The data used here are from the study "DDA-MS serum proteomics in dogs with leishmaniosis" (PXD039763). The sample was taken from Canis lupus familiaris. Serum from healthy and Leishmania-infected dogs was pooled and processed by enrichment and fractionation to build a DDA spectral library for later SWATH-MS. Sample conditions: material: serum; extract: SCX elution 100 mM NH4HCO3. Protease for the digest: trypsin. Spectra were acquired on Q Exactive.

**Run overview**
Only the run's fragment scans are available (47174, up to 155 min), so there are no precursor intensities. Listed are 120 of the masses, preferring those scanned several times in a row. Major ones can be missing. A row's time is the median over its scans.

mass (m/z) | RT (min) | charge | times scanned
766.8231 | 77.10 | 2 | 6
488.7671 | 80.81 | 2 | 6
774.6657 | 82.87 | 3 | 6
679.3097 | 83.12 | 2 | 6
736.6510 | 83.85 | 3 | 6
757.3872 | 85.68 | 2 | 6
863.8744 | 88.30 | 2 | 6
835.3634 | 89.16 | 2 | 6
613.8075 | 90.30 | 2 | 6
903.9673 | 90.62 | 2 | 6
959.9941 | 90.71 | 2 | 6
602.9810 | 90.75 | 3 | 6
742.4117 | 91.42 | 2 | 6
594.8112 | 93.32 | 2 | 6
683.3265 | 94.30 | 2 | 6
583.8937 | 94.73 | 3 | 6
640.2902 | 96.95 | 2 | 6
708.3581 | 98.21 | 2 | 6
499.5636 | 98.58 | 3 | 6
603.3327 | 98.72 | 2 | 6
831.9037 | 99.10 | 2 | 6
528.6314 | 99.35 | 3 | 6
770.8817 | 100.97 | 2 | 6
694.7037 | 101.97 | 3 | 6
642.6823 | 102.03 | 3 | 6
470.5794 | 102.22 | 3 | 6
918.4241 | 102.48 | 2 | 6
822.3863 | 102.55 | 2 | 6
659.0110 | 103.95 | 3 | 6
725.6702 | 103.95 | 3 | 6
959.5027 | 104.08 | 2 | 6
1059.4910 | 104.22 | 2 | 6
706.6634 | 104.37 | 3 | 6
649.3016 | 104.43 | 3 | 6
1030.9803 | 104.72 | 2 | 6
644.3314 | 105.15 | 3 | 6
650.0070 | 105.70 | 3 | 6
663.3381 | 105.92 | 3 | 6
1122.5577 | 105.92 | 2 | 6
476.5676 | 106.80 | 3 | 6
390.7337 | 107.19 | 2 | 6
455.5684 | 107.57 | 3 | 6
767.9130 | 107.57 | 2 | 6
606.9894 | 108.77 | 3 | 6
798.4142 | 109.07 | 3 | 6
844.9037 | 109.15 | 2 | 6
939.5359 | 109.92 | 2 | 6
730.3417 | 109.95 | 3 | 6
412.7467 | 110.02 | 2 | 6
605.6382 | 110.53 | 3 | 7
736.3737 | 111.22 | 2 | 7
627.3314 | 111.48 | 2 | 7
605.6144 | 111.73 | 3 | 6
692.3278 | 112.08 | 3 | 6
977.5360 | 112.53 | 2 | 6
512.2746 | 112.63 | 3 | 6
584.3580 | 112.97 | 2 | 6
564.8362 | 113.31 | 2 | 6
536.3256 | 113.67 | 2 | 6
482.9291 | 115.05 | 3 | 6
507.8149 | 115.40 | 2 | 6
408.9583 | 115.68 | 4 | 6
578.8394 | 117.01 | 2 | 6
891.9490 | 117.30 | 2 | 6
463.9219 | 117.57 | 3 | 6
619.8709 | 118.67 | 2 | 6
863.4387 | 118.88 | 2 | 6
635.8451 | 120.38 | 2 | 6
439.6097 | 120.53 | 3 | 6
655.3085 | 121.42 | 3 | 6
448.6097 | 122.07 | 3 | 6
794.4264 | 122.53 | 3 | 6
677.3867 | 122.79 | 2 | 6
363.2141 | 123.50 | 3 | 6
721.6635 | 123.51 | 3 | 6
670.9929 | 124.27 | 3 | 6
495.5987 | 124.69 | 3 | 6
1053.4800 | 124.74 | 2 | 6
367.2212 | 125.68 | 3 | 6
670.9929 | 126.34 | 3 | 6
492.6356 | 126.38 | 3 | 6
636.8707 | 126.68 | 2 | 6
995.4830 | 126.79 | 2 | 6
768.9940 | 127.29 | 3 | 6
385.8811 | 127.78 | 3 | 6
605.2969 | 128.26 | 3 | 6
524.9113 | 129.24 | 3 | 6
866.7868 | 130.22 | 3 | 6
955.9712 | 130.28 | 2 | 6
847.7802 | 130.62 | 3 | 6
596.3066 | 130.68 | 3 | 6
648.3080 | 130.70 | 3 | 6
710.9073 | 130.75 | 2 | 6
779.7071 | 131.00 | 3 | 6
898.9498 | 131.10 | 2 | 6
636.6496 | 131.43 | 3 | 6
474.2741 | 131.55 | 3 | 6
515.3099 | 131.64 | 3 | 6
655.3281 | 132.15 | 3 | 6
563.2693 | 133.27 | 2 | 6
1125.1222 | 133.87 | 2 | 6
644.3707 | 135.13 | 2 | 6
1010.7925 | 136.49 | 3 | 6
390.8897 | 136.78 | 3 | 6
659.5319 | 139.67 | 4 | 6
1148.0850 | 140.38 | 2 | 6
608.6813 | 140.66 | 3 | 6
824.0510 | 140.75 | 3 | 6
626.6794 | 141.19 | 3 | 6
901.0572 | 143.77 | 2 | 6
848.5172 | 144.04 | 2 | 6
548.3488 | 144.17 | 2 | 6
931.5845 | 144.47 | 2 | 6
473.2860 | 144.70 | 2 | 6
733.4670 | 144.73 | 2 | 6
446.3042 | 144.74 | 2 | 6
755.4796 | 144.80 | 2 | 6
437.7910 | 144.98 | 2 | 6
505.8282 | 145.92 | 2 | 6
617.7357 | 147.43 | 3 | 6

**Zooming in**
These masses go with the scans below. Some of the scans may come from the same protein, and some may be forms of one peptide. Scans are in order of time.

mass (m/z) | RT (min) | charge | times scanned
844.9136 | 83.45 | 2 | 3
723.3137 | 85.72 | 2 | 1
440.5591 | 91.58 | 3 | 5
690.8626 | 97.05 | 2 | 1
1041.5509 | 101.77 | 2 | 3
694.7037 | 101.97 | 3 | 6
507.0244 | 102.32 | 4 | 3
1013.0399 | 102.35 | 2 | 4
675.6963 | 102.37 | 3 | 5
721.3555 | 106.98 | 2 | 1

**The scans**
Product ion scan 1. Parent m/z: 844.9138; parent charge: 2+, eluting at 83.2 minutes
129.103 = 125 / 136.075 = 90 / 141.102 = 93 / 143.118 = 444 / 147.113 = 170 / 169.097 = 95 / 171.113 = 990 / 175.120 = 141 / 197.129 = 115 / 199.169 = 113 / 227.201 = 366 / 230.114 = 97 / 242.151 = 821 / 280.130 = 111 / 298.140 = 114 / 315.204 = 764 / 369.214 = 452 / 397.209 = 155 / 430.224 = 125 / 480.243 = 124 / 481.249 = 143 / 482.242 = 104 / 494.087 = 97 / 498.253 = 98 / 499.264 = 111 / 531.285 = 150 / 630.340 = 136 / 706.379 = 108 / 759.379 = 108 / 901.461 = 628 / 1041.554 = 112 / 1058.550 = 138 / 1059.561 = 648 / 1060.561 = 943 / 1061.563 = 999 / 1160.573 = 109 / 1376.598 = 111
Identified fragments: y1 147.113 | y3 315.204 | y4 430.224 | y5 531.285 | y6 630.340 | y7 759.379 | y9 901.461 | y11 1160.573 | b2 171.113 | b3 242.151 | y1-H2O 129.103 | a2 143.118 | int(PA-CO) 141.102 | int(PA) 169.097
Potential peptides:
- AVAATDC[Carbamidomethyl]VAAEVTDPAK (prob. 99%)
Source protein: Alpha-2-HS-glycoprotein (AHSG, A0A8C0P2U0)

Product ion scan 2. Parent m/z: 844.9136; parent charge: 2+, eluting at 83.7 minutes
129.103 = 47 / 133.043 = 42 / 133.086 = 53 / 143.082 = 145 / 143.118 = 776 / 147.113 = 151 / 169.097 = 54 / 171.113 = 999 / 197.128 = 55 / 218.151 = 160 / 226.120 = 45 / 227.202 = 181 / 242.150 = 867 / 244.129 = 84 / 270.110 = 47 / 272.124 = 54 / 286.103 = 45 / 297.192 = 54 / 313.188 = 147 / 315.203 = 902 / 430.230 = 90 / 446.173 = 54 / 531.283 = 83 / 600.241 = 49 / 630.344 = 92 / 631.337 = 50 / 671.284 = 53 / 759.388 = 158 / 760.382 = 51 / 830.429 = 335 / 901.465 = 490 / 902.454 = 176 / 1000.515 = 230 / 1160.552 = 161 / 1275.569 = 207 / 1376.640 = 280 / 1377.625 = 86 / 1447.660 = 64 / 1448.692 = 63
Same precursor as scan 1. Shared peaks include scan 1's y1, y3, y4, y5, y6, y7, y9 and y11.
Identified fragments: y1 147.113 | y2 218.151 | y3 315.203 | y4 430.230 | y5 531.283 | y6 630.344 | y7 759.388 | y8 830.429 | y9 901.465 | y11 1160.552 | y13 1376.640 | y14 1447.660 | b2 171.113 | b3 242.150 | b4 313.188 | y1-H2O 129.103 | y3-H2O 297.192 | b7-H2O 671.284 | a2 143.118 | int(AA) 143.082 | int(PA) 169.097 | int(AAT-H2O) 226.120 | int(AAT) 244.129 | int(AAE) 272.124 | int(DC[Carbamidomethyl]VA) 446.173 | immonium C(cam) 133.043
Potential peptides:
- AVAATDC[Carbamidomethyl]VAAEVTDPAK (prob. 99%)
Source protein: Alpha-2-HS-glycoprotein (AHSG, A0A8C0P2U0)

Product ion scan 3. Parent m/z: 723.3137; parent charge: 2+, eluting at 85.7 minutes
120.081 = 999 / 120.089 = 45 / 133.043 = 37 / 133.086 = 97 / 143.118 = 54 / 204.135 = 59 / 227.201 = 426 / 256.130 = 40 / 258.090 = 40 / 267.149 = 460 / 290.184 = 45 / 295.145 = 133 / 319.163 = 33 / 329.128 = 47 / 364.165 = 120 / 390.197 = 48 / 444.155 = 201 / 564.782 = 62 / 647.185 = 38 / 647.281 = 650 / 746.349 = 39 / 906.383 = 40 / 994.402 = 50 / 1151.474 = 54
Identified fragments: y2 204.135 | y3 319.163 | y4 390.197 | y6 647.281 | y7 746.349 | y8 906.383 | y11 1151.474 | b2 295.145 | b3-H2O 364.165 | a2 267.149 | int(PC[Carbamidomethyl]) 258.090 | int(PC[Carbamidomethyl]A) 329.128 | int(PC[Carbamidomethyl]AD) 444.155 | immonium F 120.081 | immonium C(cam) 133.043
Potential peptides:
- FFSASC[Carbamidomethyl]VPC[Carbamidomethyl]ADGK (prob. 99%)
Source protein: Lactotransferrin (LTF, A0A8C0T396)

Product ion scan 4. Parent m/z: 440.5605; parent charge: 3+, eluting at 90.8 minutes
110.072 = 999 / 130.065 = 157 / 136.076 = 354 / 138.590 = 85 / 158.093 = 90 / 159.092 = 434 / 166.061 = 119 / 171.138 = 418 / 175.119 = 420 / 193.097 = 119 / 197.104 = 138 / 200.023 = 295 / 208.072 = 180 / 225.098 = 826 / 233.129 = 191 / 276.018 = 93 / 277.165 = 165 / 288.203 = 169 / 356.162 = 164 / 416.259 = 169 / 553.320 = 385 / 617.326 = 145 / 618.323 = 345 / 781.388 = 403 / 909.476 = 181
Identified fragments: -
Potential peptides: none found

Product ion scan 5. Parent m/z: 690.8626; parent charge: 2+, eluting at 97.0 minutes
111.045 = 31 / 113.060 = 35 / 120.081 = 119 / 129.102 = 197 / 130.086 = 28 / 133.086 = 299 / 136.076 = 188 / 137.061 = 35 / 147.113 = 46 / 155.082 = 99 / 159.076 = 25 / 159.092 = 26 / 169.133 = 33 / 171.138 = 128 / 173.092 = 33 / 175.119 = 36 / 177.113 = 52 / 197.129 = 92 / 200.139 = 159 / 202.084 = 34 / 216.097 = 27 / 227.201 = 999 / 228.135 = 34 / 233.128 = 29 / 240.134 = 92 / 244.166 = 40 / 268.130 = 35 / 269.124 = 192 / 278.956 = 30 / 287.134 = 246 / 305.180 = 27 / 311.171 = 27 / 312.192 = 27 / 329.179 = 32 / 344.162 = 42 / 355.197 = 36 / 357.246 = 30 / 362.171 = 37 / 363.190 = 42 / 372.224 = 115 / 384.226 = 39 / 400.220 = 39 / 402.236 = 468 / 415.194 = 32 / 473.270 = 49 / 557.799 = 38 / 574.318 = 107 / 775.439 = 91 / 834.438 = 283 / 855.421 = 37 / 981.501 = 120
Identified fragments: y1 147.113 | y3 305.180 | y4 402.236 | y5 473.270 | y6 574.318 | y8 834.438 | y9 981.501 | b2 173.092 | b3 287.134 | b4 400.220 | y1-H2O 129.102 | y1-NH3 130.086 | y4-H2O 384.226 | b2-H2O 155.082 | b3-H2O 269.124 | a4 372.224 | int(GT) 159.076 | int(NI-CO) 200.139 | int(TN) 216.097 | int(NI) 228.135 | int(TNI-H2O) 311.171 | int(TNI) 329.179 | int(PYT-H2O) 344.162 | int(PYT) 362.171 | immonium F 120.081 | immonium Y 136.076
Potential peptides:
- ATNIFPYTAPGTK (prob. 99%)
Source protein: Ig-like domain-containing protein (A0A8C0M3T0)

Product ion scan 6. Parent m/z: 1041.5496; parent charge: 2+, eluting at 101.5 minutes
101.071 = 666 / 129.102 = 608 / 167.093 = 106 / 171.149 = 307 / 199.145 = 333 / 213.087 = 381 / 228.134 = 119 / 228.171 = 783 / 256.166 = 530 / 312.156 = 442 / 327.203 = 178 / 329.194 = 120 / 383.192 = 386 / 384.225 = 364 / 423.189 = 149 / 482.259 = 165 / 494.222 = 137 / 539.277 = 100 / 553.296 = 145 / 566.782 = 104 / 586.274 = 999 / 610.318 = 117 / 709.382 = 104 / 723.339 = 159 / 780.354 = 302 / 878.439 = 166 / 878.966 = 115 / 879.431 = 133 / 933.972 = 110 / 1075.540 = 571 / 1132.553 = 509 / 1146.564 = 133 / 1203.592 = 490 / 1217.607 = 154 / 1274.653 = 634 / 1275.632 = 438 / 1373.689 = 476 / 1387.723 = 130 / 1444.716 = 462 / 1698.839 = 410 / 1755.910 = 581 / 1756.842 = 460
Identified fragments: y3 329.194 | y5 586.274 | y6 780.354 | y7 879.431 | y9 1075.540 | y10 1132.553 | y10^2 566.782 | y11 1203.592 | y12 1274.653 | y13 1373.689 | y14 1444.716 | y17 1755.910 | y17^2 878.439 | b2 199.145 | b3 327.203 | b5 539.277 | b7 709.382 | y18-NH3^2 933.972 | a2 171.149 | int(PD) 213.087 | int(VQ) 228.134 | int(PDV) 312.156 | int(PDVA) 383.192 | int(PDVAV) 482.259 | int(PDVAVA) 553.296 | immonium Q 101.071
Potential peptides:
- VVQPDVAVAAGPVVH[Carbamidomethyl]PC[Carbamidomethyl]PGR (prob. 75%)
Source protein: Alpha-2-HS-glycoprotein (AHSG, A0A8C0P2U0), if the peptide is right

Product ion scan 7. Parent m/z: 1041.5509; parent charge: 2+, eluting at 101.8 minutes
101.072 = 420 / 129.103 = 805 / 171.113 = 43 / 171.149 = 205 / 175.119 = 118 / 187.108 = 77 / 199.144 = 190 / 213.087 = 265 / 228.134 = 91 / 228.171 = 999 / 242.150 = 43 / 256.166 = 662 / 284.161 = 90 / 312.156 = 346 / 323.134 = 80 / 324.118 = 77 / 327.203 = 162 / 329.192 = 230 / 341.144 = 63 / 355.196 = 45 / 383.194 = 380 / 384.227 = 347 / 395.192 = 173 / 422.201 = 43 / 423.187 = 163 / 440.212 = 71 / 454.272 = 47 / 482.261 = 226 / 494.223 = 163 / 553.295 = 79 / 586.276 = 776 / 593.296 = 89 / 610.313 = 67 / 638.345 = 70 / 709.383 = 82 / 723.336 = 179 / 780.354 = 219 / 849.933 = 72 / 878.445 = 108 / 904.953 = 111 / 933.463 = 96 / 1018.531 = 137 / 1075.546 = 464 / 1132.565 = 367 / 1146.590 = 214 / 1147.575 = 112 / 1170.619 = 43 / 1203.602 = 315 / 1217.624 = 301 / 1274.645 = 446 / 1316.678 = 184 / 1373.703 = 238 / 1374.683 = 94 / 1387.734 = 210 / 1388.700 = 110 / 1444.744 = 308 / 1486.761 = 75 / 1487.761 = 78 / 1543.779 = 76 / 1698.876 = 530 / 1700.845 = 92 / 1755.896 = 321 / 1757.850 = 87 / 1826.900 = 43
Identified fragments: y1 175.119 | y3 329.192 | y5 586.276 | y6 780.354 | y9 1075.546 | y10 1132.565 | y11 1203.602 | y12 1274.645 | y13 1373.703 | y14 1444.744 | y17 1755.896 | y17^2 878.445 | b2 199.144 | b3 327.203 | b6 638.345 | b7 709.383 | y18-H2O^2 933.463 | a2 171.149 | int(AVA) 242.150 | int(PDV) 312.156 | int(QPD) 341.144 | int(PDVA) 383.194 | int(VQPD) 440.212 | int(PDVAV) 482.261 | int(PDVAVA) 553.295 | immonium Q 101.072
Potential peptides:
- VVQPDVAVAAGPVVH[Carbamidomethyl]PC[Carbamidomethyl]PGR (prob. 65%)
Source protein: Alpha-2-HS-glycoprotein (AHSG, A0A8C0P2U0), if the peptide is right

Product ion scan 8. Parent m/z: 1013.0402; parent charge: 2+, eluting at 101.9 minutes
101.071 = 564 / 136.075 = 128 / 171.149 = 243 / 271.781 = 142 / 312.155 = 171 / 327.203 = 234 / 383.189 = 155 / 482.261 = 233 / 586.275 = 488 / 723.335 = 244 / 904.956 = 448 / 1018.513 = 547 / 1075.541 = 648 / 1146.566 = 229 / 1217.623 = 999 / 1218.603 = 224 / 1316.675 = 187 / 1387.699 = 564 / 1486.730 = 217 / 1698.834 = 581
Identified fragments: y5 586.275 | y6 723.335 | y9 1018.513 | y10 1075.541 | y11 1146.566 | y12 1217.623 | y13 1316.675 | y14 1387.699 | y17 1698.834 | b3 327.203 | y18-H2O^2 904.956 | a2 171.149 | int(PDV) 312.155 | int(PDVA) 383.189 | int(PDVAV) 482.261 | immonium Q 101.071
Potential peptides:
- VVQPDVAVAAGPVVHPC[Carbamidomethyl]PGR (prob. 90%)
Source protein: Alpha-2-HS-glycoprotein (AHSG, A0A8C0P2U0)

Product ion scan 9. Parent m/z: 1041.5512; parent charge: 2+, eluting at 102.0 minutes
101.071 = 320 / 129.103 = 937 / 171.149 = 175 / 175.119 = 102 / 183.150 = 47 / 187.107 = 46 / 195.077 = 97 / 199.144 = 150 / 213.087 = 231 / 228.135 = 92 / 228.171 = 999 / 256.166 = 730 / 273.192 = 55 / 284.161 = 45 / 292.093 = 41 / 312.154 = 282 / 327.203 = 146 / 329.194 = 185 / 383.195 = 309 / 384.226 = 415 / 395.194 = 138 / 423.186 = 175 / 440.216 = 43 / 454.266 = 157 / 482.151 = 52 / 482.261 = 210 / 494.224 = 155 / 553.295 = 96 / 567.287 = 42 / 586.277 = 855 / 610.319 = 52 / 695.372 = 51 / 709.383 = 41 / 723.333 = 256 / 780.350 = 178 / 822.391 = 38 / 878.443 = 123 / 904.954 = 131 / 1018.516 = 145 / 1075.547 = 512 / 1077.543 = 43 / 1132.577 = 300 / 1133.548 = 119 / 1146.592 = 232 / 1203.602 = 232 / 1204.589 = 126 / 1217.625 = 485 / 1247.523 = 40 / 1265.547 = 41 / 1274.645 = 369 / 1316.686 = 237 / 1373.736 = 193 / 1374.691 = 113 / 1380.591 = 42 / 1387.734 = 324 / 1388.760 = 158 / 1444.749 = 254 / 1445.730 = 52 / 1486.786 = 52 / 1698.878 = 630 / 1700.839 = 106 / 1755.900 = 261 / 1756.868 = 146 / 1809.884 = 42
Identified fragments: y1 175.119 | y3 329.194 | y5 586.277 | y6 723.333 | y7 822.391 | y9 1018.516 | y10 1075.547 | y11 1146.592 | y12 1217.625 | y13 1316.686 | y14 1387.734 | y15 1486.786 | y17 1698.878 | b2 256.166 | b3 384.226 | b6 695.372 | y18-NH3 1809.884 | y18-H2O^2 904.954 | a1 129.103 | a2 228.171 | int(VV-CO) 171.149 | int(VV) 199.144 | int(PD) 213.087 | int(VQ) 228.135 | int(PDV) 312.154 | int(PDVA) 383.195 | int(VQPD) 440.216 | int(PDVAV) 482.261 | int(PDVAVA) 553.295 | immonium Q 101.071
Potential peptides:
- [Carbamidomethyl]-VVQPDVAVAAGPVVHPC[Carbamidomethyl]PGR (prob. 40%)
- VVQPD[Carbamidomethyl]VAVAAGPVVHPC[Carbamidomethyl]PGR (prob. 25%)
Source protein: Alpha-2-HS-glycoprotein (AHSG, A0A8C0P2U0), if the peptide is right

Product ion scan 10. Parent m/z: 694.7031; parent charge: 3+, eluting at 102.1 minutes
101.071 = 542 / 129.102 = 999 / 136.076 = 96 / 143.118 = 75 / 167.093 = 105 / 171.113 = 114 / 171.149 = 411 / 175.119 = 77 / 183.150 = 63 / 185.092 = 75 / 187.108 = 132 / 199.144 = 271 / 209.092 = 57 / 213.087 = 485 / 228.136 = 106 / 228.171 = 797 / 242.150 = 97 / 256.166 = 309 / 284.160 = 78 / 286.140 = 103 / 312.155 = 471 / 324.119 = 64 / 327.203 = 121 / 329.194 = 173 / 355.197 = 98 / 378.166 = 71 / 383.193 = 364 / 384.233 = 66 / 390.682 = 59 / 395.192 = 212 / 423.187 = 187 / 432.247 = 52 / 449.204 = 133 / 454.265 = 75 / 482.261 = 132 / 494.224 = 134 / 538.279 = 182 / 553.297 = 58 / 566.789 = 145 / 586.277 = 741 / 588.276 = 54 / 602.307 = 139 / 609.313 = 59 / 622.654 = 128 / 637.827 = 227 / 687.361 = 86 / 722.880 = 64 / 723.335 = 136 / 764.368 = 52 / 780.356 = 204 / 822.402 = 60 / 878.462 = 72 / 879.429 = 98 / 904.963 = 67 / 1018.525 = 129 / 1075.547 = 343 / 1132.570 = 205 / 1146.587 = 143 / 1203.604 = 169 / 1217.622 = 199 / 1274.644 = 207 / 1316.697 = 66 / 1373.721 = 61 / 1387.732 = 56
Relative to scan 8, this peptide measures about 57.02 Da heavier. Shared peaks include that scan's b3 and y5. Shifted by that mass: scan 8's y6 to 780.356, y9 to 1075.547, y10 to 1132.570, y11 to 1203.604, y12 to 1274.644.
Identified fragments: y1 175.119 | y3 329.194 | y5 586.277 | y6 780.356 | y6^2 390.682 | y7 879.429 | y9 1075.547 | y9^2 538.279 | y10 1132.570 | y10^2 566.789 | y11 1203.604 | y11^2 602.307 | y12 1274.644 | y12^2 637.827 | y13 1373.721 | y13^2 687.361 | y14^2 722.880 | b2 199.144 | b3 327.203 | a2 171.149 | int(AVA) 242.150 | int(DVA) 286.140 | int(PDV) 312.155 | int(PDVA) 383.193 | int(PDVAV) 482.261 | int(PDVAVA) 553.297 | immonium Q 101.071
Potential peptides:
- VVQPDVAVAAGPVVH[Carbamidomethyl]PC[Carbamidomethyl]PGR (prob. 90%)
Source protein: Alpha-2-HS-glycoprotein (AHSG, A0A8C0P2U0)

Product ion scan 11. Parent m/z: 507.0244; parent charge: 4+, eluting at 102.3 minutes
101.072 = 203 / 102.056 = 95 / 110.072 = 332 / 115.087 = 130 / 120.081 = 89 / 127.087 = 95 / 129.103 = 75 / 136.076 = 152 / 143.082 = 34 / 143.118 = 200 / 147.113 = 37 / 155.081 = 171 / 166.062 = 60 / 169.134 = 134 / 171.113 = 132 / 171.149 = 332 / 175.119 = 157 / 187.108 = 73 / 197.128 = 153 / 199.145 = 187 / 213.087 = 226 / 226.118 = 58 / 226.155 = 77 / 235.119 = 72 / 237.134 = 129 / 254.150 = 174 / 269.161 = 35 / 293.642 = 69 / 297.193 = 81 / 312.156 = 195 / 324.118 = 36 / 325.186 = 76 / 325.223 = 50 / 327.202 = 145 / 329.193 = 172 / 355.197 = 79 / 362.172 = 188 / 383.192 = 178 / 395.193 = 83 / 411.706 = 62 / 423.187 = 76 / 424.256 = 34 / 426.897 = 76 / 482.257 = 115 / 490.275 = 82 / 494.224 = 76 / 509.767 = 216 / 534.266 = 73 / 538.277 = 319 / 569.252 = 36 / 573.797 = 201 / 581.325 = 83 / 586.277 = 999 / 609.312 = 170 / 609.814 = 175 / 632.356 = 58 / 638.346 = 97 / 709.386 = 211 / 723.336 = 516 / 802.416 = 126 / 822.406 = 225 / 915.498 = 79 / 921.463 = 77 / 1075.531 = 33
Same neutral mass as scan 8, in a different charge state and at about the same time. Recurring here: scan 8's b3, y5 and y6.
Identified fragments: y1 175.119 | y3 329.193 | y5 586.277 | y5^2 293.642 | y6 723.336 | y6^2 362.172 | y7 822.406 | y7^2 411.706 | y9^2 509.767 | y10^2 538.277 | y11^2 573.797 | y12^2 609.312 | y19^4 482.257 | b2 199.145 | b3 327.202 | b4 424.256 | b6 638.346 | b7 709.386 | y5-NH3 569.252 | a2 171.149 | int(AA-CO) 115.087 | int(GP-CO) 127.087 | int(AA) 143.082 | int(VA-CO) 143.118 | int(GP) 155.081 | int(PV-CO) 169.134 | int(VA) 171.113 | int(PV) 197.128 | int(PD) 213.087 | int(QP) 226.118 | int(HP) 235.119 | int(VH) 237.134 | int(GPV) 254.150 | int(PDV) 312.156 | int(VQP) 325.186 | int(PDVA) 383.192 | immonium Q 101.072 | immonium H 110.072 | y12^2 iso1 609.814
Potential peptides:
- VVQPDVAVAAGPVVHPC[Carbamidomethyl]PGR (prob. 99%)
Source protein: Alpha-2-HS-glycoprotein (AHSG, A0A8C0P2U0)

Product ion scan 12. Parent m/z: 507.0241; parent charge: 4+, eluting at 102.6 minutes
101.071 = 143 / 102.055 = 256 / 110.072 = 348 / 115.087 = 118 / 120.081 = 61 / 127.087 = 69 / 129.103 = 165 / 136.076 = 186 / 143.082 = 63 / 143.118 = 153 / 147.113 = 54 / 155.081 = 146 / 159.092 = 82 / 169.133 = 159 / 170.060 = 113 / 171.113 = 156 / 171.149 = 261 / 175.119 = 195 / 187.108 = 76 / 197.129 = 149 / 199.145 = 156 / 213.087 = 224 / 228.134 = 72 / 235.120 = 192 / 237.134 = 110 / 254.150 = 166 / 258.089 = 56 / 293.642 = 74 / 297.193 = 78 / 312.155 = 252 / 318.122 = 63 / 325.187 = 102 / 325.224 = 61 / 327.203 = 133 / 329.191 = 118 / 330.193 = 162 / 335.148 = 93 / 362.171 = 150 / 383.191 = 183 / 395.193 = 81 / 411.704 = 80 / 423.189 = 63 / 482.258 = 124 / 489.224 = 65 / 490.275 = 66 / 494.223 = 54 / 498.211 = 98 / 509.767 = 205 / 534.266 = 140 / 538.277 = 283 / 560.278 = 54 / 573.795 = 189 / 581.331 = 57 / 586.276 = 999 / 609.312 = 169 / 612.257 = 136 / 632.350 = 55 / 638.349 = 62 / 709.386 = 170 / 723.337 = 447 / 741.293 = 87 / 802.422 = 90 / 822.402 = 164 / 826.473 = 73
The same precursor as scan 11 and at about the same time. Recurring here: that scan's y6^2, y7, y7^2, y9^2, y10^2, y11^2, y12^2 and y19^4.
Identified fragments: y1 175.119 | y3 329.191 | y4 489.224 | y5 586.276 | y5^2 293.642 | y6 723.337 | y6^2 362.171 | y7 822.402 | y7^2 411.704 | y9^2 509.767 | y10^2 538.277 | y11^2 573.795 | y12^2 609.312 | y19^4 482.258 | b2 199.145 | b3 327.203 | b6 638.349 | b7 709.386 | a2 171.149 | int(AA-CO) 115.087 | int(GP-CO) 127.087 | int(AA) 143.082 | int(VA-CO) 143.118 | int(GP) 155.081 | int(PV-CO) 169.133 | int(VA) 171.113 | int(PV) 197.129 | int(PD) 213.087 | int(VQ) 228.134 | int(VH) 237.134 | int(GPV) 254.150 | int(PC[Carbamidomethyl]) 258.089 | int(PDV) 312.155 | int(VQP) 325.187 | int(PDVA) 383.191 | immonium Q 101.071 | immonium H 110.072
Potential peptides:
- VVQPDVAVAAGPVVHPC[Carbamidomethyl]PGR (prob. 99%)
Source protein: Alpha-2-HS-glycoprotein (AHSG, A0A8C0P2U0)
Probable co-eluting peptide: HPLEGLEENYC[Carbamidomethyl]R (3+, m/z 506.23): b2 235.120 | y2 335.148 | y3 498.211 | b5 534.266 | y4 612.257 | y5 741.293

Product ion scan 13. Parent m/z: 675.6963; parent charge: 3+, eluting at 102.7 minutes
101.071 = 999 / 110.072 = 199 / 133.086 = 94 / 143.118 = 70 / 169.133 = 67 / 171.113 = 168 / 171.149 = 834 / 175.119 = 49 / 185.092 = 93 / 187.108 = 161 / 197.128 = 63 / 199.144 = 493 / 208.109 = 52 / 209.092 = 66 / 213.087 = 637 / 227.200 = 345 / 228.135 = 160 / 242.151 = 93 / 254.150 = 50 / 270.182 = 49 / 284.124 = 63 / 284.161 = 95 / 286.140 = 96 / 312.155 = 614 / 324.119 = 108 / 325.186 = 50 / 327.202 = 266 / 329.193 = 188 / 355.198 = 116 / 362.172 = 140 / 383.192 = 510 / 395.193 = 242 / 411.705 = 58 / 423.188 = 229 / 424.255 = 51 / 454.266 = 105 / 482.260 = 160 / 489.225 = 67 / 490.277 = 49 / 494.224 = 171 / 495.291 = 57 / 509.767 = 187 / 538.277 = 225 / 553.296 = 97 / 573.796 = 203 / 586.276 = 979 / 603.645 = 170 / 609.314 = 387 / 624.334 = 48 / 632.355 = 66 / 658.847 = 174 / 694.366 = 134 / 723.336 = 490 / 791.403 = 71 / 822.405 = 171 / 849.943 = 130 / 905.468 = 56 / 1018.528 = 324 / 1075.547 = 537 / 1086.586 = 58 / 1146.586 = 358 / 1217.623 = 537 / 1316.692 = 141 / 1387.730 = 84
The same neutral mass as scan 12, at another charge and at about the same time. The peaks in common include scan 12's y6, y6^2, y7, y7^2, y9^2, y10^2, y11^2 and y12^2.
Identified fragments: y1 175.119 | y3 329.193 | y4 489.225 | y5 586.276 | y6 723.336 | y6^2 362.172 | y7 822.405 | y7^2 411.705 | y9 1018.528 | y9^2 509.767 | y10 1075.547 | y10^2 538.277 | y11 1146.586 | y11^2 573.796 | y12 1217.623 | y12^2 609.314 | y13 1316.692 | y13^2 658.847 | y14 1387.730 | y14^2 694.366 | y17^2 849.943 | b2 199.144 | b3 327.202 | b4 424.255 | b12-H2O 1086.586 | a2 171.149 | int(VA-CO) 143.118 | int(PV-CO) 169.133 | int(VA) 171.113 | int(PD-CO) 185.092 | int(PV) 197.128 | int(PD) 213.087 | int(VQ) 228.135 | int(AVA) 242.151 | int(GPV) 254.150 | int(VAV) 270.182 | int(DVA) 286.140 | int(PDV) 312.155 | int(VQP) 325.186 | int(PDVA) 383.192 | int(PDVAV) 482.260 | int(PDVAVA) 553.296 | immonium Q 101.071 | immonium H 110.072
Potential peptides:
- VVQPDVAVAAGPVVHPC[Carbamidomethyl]PGR (prob. 99%)
Source protein: Alpha-2-HS-glycoprotein (AHSG, A0A8C0P2U0)

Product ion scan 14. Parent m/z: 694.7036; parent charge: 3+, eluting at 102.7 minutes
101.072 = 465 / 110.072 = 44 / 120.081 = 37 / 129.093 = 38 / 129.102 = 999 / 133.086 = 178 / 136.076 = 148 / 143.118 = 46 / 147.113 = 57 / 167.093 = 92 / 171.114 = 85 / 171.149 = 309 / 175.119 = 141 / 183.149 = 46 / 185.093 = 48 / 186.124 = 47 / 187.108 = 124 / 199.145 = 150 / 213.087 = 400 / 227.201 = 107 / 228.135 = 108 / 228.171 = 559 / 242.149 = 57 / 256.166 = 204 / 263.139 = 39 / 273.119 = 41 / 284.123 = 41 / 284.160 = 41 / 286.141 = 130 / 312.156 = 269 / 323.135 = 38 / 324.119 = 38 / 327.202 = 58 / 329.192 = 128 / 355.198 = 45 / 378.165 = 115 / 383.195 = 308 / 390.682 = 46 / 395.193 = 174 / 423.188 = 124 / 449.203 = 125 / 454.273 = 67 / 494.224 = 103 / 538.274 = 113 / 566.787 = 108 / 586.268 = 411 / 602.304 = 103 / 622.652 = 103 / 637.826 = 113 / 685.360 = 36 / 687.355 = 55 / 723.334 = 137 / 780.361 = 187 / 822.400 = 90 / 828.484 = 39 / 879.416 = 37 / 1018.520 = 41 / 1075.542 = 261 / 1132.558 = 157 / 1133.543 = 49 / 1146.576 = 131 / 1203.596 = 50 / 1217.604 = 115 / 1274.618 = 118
The same precursor as scan 10. Shared peaks include that scan's y9^2, y10, y10^2, y11, y11^2, y12, y12^2 and y13^2.
Identified fragments: y1 175.119 | y3 329.192 | y5 586.268 | y6 780.361 | y6^2 390.682 | y7 879.416 | y9 1075.542 | y9^2 538.274 | y10 1132.558 | y10^2 566.787 | y11 1203.596 | y11^2 602.304 | y12 1274.618 | y12^2 637.826 | y13^2 687.355 | b2 199.145 | b3 327.202 | a2 171.149 | int(AVA) 242.149 | int(DVA) 286.141 | int(PDV) 312.156 | immonium Q 101.072 | immonium H 110.072
Potential peptides:
- VVQPDVAVAAGPVVH[Carbamidomethyl]PC[Carbamidomethyl]PGR (prob. 85%)
Source protein: Alpha-2-HS-glycoprotein (AHSG, A0A8C0P2U0)

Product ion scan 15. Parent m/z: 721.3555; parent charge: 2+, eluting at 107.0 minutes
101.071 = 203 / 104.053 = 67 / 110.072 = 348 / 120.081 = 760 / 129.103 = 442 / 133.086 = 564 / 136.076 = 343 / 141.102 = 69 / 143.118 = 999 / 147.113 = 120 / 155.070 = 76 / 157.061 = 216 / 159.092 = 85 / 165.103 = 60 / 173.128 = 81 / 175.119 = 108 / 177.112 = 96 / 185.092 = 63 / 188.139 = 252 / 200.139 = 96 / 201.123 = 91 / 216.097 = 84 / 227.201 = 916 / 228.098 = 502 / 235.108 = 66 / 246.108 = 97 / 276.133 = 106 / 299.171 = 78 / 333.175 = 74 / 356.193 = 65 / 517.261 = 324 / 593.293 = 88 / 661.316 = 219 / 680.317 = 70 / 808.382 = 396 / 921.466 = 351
Identified fragments: y1 147.113 | y3 333.175 | y5 517.261 | y7 661.316 | y8 808.382 | y9 921.466 | b3 246.108 | y1-H2O 129.103 | b2-H2O 157.061 | b3-H2O 228.098 | immonium Q 101.071 | immonium F 120.081
Potential peptides:
- SSAFQLFGSPSGEK (prob. 98%)
Source protein: Lactotransferrin (LTF, A0A8C0T396)

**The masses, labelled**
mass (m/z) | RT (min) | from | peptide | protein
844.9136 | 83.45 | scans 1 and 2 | AVAATDC[Carbamidomethyl]VAAEVTDPAK | AHSG
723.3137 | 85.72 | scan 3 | FFSASC[Carbamidomethyl]VPC[Carbamidomethyl]ADGK | LTF
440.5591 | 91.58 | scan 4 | not assigned | -
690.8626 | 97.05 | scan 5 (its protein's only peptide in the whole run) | ATNIFPYTAPGTK | Ig-like domain-containing protein (A0A8C0M3T0) (rests on one peptide)
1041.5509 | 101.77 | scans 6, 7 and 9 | VVQPDVAVAAGPVVH[Carbamidomethyl]PC[Carbamidomethyl]PGR (uncertain) | AHSG, if the peptide is right
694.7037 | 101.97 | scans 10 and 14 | VVQPDVAVAAGPVVH[Carbamidomethyl]PC[Carbamidomethyl]PGR | AHSG
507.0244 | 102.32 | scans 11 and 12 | VVQPDVAVAAGPVVHPC[Carbamidomethyl]PGR | AHSG
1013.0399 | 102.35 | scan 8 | VVQPDVAVAAGPVVHPC[Carbamidomethyl]PGR | AHSG
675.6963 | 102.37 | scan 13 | VVQPDVAVAAGPVVHPC[Carbamidomethyl]PGR | AHSG
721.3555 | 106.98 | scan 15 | SSAFQLFGSPSGEK | LTF

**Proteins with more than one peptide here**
- Scans 1, 2, 8, 10, 11, 12, 13 and 14: 2 peptides of Alpha-2-HS-glycoprotein (AHSG, A0A8C0P2U0). These scans cover residues 202-218 and 340-359 of its 365 residues. Scans 6, 7 and 9 may belong here too.
- Scans 3 and 15: 2 peptides of Lactotransferrin (LTF, A0A8C0T396). These scans cover residues 174-186 and 305-318 of its 711 residues.